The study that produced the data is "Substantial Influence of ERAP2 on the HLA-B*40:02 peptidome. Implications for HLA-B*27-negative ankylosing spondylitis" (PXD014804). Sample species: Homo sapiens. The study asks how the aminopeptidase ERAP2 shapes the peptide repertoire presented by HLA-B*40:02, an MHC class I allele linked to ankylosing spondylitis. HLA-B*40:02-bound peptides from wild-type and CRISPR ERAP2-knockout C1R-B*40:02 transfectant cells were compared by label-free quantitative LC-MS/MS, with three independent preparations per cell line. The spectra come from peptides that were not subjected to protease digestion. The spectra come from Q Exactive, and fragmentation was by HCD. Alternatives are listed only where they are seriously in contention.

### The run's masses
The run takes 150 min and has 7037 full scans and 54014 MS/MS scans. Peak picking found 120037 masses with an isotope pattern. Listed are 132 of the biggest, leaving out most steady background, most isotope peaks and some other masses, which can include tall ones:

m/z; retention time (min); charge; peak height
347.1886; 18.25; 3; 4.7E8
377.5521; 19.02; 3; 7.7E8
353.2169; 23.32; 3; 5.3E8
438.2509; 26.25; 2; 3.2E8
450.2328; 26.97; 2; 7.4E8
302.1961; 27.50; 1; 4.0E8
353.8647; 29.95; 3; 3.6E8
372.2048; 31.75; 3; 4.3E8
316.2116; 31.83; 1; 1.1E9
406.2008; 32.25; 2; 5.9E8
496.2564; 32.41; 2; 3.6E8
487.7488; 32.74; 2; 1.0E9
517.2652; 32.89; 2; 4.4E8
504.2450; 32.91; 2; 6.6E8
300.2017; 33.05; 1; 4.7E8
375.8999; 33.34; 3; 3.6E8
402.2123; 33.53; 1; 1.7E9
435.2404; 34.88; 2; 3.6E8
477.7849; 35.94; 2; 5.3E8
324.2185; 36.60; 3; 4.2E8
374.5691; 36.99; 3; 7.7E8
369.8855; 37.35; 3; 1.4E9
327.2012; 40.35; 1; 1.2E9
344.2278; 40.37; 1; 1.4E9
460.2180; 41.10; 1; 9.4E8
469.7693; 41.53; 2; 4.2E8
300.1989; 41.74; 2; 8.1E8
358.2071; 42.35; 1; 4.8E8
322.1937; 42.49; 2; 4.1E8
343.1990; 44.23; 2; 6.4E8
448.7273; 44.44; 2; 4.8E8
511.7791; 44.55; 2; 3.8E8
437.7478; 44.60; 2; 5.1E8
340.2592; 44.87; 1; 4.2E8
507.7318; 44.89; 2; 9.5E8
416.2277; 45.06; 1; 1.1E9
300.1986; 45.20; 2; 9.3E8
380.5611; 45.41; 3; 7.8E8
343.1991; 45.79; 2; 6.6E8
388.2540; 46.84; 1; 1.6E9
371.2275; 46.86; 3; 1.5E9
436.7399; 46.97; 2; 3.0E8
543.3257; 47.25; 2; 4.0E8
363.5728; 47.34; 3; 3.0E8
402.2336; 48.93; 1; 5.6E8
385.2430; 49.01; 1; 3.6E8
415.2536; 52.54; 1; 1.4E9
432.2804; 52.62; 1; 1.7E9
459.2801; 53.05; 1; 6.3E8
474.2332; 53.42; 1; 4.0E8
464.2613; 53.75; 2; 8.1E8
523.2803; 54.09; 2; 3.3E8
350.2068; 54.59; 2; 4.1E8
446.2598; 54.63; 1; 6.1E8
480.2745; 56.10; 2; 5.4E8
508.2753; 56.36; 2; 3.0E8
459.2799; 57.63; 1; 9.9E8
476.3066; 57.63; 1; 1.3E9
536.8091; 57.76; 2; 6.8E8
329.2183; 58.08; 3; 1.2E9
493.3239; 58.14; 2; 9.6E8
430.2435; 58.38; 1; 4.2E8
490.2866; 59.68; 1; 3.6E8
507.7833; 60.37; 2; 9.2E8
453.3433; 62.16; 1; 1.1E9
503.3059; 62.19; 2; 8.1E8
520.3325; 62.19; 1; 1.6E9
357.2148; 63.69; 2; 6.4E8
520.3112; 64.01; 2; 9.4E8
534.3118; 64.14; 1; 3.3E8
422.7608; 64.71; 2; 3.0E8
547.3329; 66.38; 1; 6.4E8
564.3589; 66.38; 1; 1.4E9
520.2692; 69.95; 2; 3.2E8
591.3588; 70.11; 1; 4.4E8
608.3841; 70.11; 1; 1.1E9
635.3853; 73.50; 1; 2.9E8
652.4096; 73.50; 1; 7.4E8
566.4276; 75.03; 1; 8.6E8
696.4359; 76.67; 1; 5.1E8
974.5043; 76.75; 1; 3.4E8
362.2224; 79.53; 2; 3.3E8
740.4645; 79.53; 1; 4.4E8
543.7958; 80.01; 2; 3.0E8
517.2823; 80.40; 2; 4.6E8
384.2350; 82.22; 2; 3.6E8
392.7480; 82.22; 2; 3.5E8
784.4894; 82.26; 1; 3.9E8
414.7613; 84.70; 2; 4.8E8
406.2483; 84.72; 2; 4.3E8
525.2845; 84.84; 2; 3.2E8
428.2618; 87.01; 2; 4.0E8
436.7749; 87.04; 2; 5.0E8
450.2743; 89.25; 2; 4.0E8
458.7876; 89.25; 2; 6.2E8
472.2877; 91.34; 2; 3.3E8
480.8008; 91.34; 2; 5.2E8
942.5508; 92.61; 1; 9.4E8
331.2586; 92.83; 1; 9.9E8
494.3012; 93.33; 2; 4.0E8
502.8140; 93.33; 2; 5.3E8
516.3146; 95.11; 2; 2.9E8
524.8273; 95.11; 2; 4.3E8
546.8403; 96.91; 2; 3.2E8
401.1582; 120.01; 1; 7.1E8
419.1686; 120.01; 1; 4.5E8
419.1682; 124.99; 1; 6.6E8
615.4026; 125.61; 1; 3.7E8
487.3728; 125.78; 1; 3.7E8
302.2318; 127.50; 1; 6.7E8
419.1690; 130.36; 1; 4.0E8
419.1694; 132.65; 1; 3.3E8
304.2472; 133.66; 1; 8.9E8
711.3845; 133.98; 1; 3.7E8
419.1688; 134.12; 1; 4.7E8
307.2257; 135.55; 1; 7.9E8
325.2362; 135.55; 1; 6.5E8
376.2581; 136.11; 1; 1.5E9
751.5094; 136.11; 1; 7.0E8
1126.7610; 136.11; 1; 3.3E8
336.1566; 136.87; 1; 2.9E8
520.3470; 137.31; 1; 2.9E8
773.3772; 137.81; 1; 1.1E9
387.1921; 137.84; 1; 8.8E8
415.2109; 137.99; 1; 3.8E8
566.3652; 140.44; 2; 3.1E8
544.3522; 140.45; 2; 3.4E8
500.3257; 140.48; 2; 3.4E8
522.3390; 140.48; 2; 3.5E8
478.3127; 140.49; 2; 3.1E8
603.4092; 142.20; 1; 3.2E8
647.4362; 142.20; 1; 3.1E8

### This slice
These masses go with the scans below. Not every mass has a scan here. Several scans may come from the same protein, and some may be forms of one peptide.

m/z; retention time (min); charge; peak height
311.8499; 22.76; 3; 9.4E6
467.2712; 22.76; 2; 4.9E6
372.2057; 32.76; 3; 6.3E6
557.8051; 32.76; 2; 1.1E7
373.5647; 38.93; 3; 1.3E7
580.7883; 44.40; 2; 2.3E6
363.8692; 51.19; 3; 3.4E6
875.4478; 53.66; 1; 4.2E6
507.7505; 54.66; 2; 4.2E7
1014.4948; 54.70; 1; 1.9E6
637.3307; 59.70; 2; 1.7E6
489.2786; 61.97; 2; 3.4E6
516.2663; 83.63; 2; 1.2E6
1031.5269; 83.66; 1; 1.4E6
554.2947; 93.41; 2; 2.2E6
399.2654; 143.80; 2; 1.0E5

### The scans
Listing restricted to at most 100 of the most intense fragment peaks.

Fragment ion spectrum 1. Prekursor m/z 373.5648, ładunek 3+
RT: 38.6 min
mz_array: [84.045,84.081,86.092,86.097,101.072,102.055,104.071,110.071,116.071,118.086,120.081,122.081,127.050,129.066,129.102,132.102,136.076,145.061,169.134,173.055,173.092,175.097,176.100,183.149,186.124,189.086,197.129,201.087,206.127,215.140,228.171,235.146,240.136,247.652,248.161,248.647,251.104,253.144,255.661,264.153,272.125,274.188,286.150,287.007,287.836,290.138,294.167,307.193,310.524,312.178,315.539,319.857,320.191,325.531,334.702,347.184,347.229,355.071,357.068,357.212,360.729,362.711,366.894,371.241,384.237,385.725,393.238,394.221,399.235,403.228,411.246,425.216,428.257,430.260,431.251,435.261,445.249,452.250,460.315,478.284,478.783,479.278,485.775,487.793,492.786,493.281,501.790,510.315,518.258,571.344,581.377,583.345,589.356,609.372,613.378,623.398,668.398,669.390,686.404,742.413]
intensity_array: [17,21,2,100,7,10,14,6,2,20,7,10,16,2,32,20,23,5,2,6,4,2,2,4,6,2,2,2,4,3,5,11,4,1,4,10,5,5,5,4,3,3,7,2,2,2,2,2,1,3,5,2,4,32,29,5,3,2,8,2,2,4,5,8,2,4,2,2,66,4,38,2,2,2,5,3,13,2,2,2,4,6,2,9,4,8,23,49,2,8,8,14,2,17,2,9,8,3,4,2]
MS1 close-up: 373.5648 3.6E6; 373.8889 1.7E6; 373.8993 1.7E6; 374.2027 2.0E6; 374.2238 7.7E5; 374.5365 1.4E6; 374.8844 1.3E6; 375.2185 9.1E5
Top hit: REIPIVHRV
How sure: 0.99
Other contenders: none
Ions assigned: 84.045 (immonium E-H2O), 86.097 (immonium L/I), 102.055 (immonium E), 110.071 (immonium H), 118.086 (y1), 206.127 (y3++), 240.136 (b4-NH3++), 248.647 (b4++), 255.661 (y4++), 274.188 (y2), 286.150 (b2), 294.167 (int. HR), 360.729 (y6++), 371.241 (a3), 393.238 (y3-H2O), 394.221 (y3-NH3), 399.235 (b3), 411.246 (y3), 492.786 (b8-NH3++), 510.315 (y4), 581.377 (a5), 609.372 (b5), 623.398 (y5)

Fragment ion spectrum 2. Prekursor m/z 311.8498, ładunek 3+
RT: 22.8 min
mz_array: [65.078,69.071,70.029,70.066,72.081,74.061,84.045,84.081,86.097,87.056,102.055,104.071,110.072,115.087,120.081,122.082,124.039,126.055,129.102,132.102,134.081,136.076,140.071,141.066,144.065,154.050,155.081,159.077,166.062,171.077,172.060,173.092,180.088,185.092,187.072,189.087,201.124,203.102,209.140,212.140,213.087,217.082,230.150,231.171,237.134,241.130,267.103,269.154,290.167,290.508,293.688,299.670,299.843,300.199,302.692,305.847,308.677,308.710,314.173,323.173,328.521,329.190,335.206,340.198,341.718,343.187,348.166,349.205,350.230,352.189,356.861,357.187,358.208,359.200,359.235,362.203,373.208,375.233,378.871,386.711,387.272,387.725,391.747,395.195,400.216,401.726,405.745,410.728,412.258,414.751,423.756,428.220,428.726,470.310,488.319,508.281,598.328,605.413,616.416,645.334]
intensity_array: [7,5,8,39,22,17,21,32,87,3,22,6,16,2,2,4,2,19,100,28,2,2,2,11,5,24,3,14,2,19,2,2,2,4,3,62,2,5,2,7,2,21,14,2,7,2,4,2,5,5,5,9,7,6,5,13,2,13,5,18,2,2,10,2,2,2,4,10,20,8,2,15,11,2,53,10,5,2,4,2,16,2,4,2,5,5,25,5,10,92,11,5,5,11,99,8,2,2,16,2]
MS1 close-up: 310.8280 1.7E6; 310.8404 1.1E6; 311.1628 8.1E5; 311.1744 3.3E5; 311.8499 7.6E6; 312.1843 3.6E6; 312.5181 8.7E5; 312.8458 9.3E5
Top hit: SETKTRVL
How sure: 0.99
Other contenders: none
Ions assigned: 72.081 (immonium V), 74.061 (immonium T), 84.045 (immonium E-H2O), 84.081 (immonium K-NH3), 86.097 (immonium L/I), 102.055 (immonium E), 132.102 (y1), 189.087 (a2), 212.140 (int. TK-H2O), 217.082 (b2), 230.150 (int. TK), 231.171 (y2), 300.199 (y5-NH3++), 305.847 (p-H2O+++), 308.710 (y5++), 343.187 (b6-H2O++), 350.230 (y6-H2O++), 352.189 (b6++), 359.235 (y6++), 387.272 (y3), 401.726 (b7++), 414.751 (y7-H2O++), 423.756 (y7++), 470.310 (y4-H2O), 488.319 (y4), 616.416 (y5)

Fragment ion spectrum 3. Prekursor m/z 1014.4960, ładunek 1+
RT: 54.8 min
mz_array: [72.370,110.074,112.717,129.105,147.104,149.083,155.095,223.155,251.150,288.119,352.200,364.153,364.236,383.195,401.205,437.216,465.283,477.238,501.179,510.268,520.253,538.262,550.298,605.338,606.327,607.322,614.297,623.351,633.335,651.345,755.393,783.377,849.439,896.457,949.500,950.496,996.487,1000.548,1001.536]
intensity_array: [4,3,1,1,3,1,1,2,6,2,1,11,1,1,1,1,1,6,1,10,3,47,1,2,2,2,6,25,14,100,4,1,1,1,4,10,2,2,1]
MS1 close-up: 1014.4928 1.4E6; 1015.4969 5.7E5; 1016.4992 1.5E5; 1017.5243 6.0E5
Top hit: GETIHIPTM[+15.9949]
How sure: 0.99
Other contenders: none
Ions assigned: 110.074 (immonium H), 223.155 (int. IH-CO), 251.150 (int. IH), 288.119 (b3), 352.200 (int. TIH), 364.153 (y3), 364.236 (int. IHI), 383.195 (b4-H2O), 401.205 (b4), 465.283 (int. TIHI), 477.238 (y4), 510.268 (a5), 520.253 (b5-H2O), 538.262 (b5), 550.298 (y5-CH4SO), 614.297 (y5), 623.351 (a6), 633.335 (b6-H2O), 651.345 (b6), 849.439 (b8), 950.496 (p-CH4SO), 996.487 (p-H2O)

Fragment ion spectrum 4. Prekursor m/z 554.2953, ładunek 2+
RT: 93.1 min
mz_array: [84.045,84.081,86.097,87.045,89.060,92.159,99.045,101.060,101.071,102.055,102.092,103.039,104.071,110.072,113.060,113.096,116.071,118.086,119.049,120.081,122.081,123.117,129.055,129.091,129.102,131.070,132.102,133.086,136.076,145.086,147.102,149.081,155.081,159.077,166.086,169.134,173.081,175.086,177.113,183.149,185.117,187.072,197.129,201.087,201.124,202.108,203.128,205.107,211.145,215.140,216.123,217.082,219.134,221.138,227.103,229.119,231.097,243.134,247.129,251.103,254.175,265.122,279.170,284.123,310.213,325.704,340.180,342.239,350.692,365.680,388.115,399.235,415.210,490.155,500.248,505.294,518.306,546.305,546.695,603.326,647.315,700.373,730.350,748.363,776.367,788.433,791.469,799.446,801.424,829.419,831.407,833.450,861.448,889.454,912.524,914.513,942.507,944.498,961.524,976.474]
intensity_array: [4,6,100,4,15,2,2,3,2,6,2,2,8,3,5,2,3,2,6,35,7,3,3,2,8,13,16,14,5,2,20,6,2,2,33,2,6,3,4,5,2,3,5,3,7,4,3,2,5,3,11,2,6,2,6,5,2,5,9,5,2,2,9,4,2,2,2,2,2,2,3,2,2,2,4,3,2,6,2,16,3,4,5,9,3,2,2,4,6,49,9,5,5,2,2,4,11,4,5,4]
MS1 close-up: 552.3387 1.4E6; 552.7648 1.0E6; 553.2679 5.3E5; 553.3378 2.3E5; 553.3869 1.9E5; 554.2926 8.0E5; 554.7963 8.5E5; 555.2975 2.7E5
Top hit: RELFGPELF
How sure: 0.95
Other contenders: none
Ions assigned: 84.045 (immonium E-H2O), 86.097 (immonium L/I), 102.055 (immonium E), 120.081 (immonium F), 155.081 (int. GP), 166.086 (y1), 215.140 (int. EL-CO), 227.103 (int. PE), 243.134 (int. EL), 279.170 (y2), 284.123 (int. GPE), 350.692 (b6++), 399.235 (b3), 415.210 (b7++), 518.306 (a4), 546.305 (b4), 603.326 (b5), 700.373 (b6), 801.424 (a7), 829.419 (b7), 914.513 (a8), 942.507 (b8)

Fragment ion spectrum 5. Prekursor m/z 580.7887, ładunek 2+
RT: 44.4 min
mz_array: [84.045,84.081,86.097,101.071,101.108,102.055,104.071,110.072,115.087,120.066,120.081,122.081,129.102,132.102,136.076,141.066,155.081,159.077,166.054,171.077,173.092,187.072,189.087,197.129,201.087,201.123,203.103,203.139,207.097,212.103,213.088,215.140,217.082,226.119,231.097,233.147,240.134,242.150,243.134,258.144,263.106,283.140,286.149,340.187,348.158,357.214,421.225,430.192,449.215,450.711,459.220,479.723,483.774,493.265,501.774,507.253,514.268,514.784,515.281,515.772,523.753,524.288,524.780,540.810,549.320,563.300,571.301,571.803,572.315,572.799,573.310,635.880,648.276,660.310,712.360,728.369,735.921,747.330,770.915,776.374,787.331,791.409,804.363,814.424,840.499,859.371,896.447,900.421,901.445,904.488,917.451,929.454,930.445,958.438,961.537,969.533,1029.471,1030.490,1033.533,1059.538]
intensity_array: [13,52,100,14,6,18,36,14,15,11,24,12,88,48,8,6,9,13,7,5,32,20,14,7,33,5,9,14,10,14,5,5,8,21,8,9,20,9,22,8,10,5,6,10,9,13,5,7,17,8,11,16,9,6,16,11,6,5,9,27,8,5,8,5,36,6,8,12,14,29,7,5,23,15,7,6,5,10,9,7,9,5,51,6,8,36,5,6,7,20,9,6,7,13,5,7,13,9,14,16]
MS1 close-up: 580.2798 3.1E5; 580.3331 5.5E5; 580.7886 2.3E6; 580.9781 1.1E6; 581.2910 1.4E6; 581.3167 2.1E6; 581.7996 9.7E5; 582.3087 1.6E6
Top hit: REYPNSGPQL
How sure: 0.99
Other contenders: none
Ions assigned: 84.045 (immonium E-H2O), 86.097 (immonium L/I), 101.071 (immonium Q), 102.055 (immonium E), 132.102 (y1), 136.076 (immonium Y), 242.150 (y2-H2O), 243.134 (y2-NH3), 283.140 (int. GPQ), 286.149 (b2), 340.187 (y3-NH3), 357.214 (y3), 421.225 (a3), 449.215 (b3), 660.310 (b5), 712.360 (y7), 747.330 (b6), 787.331 (b7-NH3), 804.363 (b7), 1029.471 (b9)

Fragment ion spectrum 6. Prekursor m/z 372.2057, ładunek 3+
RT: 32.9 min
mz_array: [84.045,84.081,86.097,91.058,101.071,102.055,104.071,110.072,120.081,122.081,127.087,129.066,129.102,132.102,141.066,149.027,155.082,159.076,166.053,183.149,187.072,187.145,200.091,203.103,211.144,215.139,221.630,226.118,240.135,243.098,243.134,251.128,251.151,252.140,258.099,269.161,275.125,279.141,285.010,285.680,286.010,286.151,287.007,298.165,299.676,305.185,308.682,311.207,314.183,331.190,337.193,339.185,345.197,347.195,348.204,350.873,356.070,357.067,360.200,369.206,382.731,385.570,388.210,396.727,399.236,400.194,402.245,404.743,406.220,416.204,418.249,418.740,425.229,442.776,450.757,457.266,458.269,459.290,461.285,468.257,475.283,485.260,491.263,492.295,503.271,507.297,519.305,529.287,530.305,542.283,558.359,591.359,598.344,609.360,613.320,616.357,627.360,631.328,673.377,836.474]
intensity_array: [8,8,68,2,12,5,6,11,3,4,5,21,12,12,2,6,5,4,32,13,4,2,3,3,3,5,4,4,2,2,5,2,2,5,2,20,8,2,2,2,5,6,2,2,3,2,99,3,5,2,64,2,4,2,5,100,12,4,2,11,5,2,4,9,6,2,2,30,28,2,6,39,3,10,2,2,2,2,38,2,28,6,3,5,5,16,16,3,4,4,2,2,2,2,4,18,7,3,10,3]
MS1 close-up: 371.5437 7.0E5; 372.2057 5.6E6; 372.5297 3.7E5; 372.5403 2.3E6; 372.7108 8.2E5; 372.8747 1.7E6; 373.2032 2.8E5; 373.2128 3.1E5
Top hit: RERPPTVIM[+15.9949]
How sure: 0.95
Other contenders: none
Ions assigned: 84.045 (immonium E-H2O), 86.097 (immonium L/I), 102.055 (immonium E), 166.053 (y1), 215.139 (y2-CH4SO), 221.630 (b3++), 286.151 (b2), 350.873 (p-CH4SO+++), 360.200 (b6-H2O++), 369.206 (b6++), 418.740 (b7++), 425.229 (b3-NH3), 475.283 (b8++), 609.360 (y6-CH4SO), 836.474 (b7)

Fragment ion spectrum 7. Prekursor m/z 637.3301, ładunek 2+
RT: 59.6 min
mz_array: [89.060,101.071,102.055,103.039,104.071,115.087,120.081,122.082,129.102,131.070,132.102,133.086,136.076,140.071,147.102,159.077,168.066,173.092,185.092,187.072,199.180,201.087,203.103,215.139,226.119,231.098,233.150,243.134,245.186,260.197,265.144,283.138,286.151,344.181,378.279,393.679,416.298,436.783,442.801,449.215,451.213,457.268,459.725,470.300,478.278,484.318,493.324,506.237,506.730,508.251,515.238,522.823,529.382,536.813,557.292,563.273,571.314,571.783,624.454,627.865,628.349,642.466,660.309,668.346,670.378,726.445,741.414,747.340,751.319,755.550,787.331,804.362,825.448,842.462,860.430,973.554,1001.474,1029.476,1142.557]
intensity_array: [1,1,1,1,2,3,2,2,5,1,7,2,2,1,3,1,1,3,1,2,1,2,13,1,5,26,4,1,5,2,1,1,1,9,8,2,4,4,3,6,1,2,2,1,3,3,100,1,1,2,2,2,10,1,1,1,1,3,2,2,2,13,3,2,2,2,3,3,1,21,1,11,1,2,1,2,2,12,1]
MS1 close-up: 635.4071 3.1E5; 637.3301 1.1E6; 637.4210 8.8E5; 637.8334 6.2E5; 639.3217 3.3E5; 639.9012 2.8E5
Against scan 5, this peptide measures about 113.08 Da heavier. Shared peaks include that scan's b2, b3, b5, b6, b7, b9 and y1. Moved by the same mass: that scan's y3 to 470.300 (y4 here), y7 to 825.448 (y8 here).
Top hit: REYPNSGPQLL
How sure: 0.99
Other contenders: none
Ions assigned: 101.071 (immonium Q), 102.055 (immonium E), 132.102 (y1), 136.076 (immonium Y), 245.186 (y2), 286.151 (b2), 393.679 (b7-H2O++), 449.215 (b3), 451.213 (b8++), 470.300 (y4), 506.237 (b9-H2O++), 506.730 (b9-NH3++), 515.238 (b9++), 563.273 (b10-NH3++), 571.783 (b10++), 660.309 (b5), 747.340 (b6), 787.331 (b7-NH3), 804.362 (b7), 825.448 (y8), 1001.474 (a9), 1029.476 (b9), 1142.557 (b10)

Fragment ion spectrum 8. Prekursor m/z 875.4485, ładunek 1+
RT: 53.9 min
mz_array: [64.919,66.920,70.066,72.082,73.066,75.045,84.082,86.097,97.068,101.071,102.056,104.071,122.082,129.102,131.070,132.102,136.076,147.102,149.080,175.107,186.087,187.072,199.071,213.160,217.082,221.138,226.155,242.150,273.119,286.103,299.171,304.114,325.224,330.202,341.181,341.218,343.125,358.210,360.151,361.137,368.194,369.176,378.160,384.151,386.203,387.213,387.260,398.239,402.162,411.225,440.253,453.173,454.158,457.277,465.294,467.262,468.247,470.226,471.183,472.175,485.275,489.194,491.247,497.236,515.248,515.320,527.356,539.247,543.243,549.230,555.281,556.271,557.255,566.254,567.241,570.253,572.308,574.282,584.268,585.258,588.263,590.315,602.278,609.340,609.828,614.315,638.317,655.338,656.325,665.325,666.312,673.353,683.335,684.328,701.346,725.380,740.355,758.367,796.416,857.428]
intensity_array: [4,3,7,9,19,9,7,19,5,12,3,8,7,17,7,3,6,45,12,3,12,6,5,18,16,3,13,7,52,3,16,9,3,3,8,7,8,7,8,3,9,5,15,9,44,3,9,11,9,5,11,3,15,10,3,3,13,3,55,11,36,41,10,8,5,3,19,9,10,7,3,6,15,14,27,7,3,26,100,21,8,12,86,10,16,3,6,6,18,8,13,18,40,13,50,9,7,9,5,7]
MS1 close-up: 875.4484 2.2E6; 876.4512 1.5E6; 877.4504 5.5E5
Top hit: SESGQLVGV
How sure: 0.99
Other contenders: none
Ions assigned: 72.082 (immonium V), 86.097 (immonium L/I), 101.071 (immonium Q), 102.056 (immonium E), 175.107 (y2), 217.082 (b2), 273.119 (int. SGQ), 299.171 (int. GQL), 304.114 (b3), 341.218 (int. QLV), 343.125 (b4-H2O), 361.137 (b4), 386.203 (int. SGQL), 387.260 (y4), 398.239 (int. GQLV), 402.162 (int. ESGQ), 471.183 (b5-H2O), 489.194 (b5), 515.320 (y5), 574.282 (a6), 584.268 (b6-H2O), 602.278 (b6), 673.353 (a7), 683.335 (b7-H2O), 701.346 (b7), 740.355 (b8-H2O), 758.367 (b8), 857.428 (p-H2O)

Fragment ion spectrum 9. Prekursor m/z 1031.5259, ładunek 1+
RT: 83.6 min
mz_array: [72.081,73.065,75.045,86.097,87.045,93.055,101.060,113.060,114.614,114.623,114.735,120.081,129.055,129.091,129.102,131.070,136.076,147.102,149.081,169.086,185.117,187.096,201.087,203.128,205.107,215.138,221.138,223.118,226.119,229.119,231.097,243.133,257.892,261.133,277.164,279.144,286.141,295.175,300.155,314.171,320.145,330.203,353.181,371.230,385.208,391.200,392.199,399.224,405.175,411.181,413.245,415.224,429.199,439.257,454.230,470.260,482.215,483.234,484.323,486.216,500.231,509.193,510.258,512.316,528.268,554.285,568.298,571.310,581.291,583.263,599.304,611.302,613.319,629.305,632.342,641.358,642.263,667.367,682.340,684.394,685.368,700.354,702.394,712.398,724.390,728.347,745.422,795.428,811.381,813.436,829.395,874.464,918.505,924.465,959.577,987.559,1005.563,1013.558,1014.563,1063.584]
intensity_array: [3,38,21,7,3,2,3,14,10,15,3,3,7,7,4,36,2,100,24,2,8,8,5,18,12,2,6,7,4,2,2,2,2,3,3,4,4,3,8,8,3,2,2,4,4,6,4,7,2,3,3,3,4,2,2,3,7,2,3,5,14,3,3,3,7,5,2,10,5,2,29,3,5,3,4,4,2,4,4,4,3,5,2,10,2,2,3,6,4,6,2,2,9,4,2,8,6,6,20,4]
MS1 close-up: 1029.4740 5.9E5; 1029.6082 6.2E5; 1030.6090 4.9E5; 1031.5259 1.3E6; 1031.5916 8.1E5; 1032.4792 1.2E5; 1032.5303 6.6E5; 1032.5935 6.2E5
Top hit: AELADVLTEA
How sure: 0.90
Other contenders: none
Ions assigned: 72.081 (immonium V), 86.097 (immonium L/I), 201.087 (b2), 314.171 (b3), 320.145 (y3), 385.208 (b4), 500.231 (b5), 571.310 (a6), 581.291 (b6-H2O), 599.304 (b6), 700.354 (y7-H2O), 795.428 (b8-H2O), 813.436 (b8), 924.465 (b9-H2O)

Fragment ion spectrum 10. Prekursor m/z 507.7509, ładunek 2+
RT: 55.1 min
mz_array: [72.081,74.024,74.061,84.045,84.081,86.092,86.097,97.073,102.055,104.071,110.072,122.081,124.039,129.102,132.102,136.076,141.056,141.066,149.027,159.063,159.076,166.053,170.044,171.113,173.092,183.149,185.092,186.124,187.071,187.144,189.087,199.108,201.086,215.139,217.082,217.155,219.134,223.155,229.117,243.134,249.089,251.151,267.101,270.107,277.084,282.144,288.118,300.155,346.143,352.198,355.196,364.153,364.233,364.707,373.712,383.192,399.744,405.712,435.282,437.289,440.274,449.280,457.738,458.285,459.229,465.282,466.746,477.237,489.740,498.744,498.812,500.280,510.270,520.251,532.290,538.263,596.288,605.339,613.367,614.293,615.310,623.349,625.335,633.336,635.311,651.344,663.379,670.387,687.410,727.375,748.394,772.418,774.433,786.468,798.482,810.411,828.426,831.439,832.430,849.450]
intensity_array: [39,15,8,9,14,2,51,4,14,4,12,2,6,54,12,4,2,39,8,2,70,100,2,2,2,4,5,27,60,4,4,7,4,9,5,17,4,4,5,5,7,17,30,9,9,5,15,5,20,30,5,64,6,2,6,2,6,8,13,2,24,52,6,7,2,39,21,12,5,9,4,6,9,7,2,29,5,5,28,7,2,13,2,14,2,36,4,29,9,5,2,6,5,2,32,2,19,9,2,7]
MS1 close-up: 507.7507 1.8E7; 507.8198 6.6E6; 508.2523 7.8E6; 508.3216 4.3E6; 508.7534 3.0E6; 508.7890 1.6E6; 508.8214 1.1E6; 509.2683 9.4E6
The same neutral mass as scan 3, in a different charge state and at about the same time. The peaks in common include that scan's b3, b5, b6, b8, y3, y4 and y5.
Top hit: GETIHIPTM[+15.9949]
How sure: 0.99
Other contenders: none
Ions assigned: 74.061 (immonium T), 84.045 (immonium E-H2O), 86.097 (immonium L/I), 102.055 (immonium E), 110.072 (immonium H), 159.076 (a2), 166.053 (y1), 171.113 (int. PT-CO), 187.071 (b2), 187.144 (int. TI-CO), 199.108 (int. PT), 215.139 (int. TI), 223.155 (int. IH-CO), 249.089 (y2-H2O), 251.151 (int. IH), 267.101 (y2), 270.107 (b3-H2O), 288.118 (b3), 300.155 (y3-CH4SO), 346.143 (y3-H2O), 352.198 (int. TIH), 364.153 (y3), 364.233 (int. IHI), 383.192 (b4-H2O), 405.712 (y7-H2O++), 459.229 (y4-H2O), 465.282 (int. TIHI), 477.237 (y4), 498.744 (p-H2O++), 510.270 (a5), 520.251 (b5-H2O), 538.263 (b5), 596.288 (y5-H2O), 614.293 (y5), 623.349 (a6), 633.336 (b6-H2O), 651.344 (b6), 663.379 (y6-CH4SO), 727.375 (y6), 748.394 (b7), 810.411 (y7-H2O), 828.426 (y7), 831.439 (b8-H2O), 849.450 (b8)

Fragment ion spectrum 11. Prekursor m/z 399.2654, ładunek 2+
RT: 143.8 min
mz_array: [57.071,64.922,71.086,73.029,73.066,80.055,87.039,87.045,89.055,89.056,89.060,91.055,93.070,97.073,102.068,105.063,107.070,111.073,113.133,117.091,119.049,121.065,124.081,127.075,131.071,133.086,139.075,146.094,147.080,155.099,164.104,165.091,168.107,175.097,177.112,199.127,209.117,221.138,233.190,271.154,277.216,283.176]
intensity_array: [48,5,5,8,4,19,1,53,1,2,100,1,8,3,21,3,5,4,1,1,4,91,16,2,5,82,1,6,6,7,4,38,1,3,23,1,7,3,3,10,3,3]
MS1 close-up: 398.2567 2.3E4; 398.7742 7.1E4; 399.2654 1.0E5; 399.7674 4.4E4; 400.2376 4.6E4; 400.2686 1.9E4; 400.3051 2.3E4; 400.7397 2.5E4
Top hit: none found

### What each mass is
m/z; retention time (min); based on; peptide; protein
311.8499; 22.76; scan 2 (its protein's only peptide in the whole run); SETKTRVL; CYREN (rests on one peptide)
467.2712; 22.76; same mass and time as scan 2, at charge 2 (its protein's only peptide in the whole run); SETKTRVL; CYREN (rests on one peptide)
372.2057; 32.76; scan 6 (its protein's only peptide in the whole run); RERPPTVIM[+15.9949]; TAOK2 (rests on one peptide)
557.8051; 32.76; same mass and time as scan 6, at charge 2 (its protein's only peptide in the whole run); RERPPTVIM[+15.9949]; TAOK2 (rests on one peptide)
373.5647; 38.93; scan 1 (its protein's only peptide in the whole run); REIPIVHRV; SEC11A (rests on one peptide)
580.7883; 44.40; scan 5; REYPNSGPQL; SHPRH
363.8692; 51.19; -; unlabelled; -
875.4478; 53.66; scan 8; SESGQLVGV; CCT6A
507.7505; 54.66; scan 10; GETIHIPTM[+15.9949]; BCAT1
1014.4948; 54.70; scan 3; GETIHIPTM[+15.9949]; BCAT1
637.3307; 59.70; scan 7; REYPNSGPQLL; SHPRH
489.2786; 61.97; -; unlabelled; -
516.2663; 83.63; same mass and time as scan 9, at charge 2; AELADVLTEA; CCT6A
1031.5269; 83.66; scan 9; AELADVLTEA; CCT6A
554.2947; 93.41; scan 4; RELFGPELF; RFC4
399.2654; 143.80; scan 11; unlabelled; -

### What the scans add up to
- Scans 5 and 7: 2 peptides of E3 ubiquitin-protein ligase SHPRH (SHPRH, Q149N8). These scans cover residues 357-367 of its 1683 residues.
- Scans 8 and 9: 2 peptides of T-complex protein 1 subunit zeta (CCT6A, P40227). These scans cover residues 162-171 and 471-479 of its 531 residues.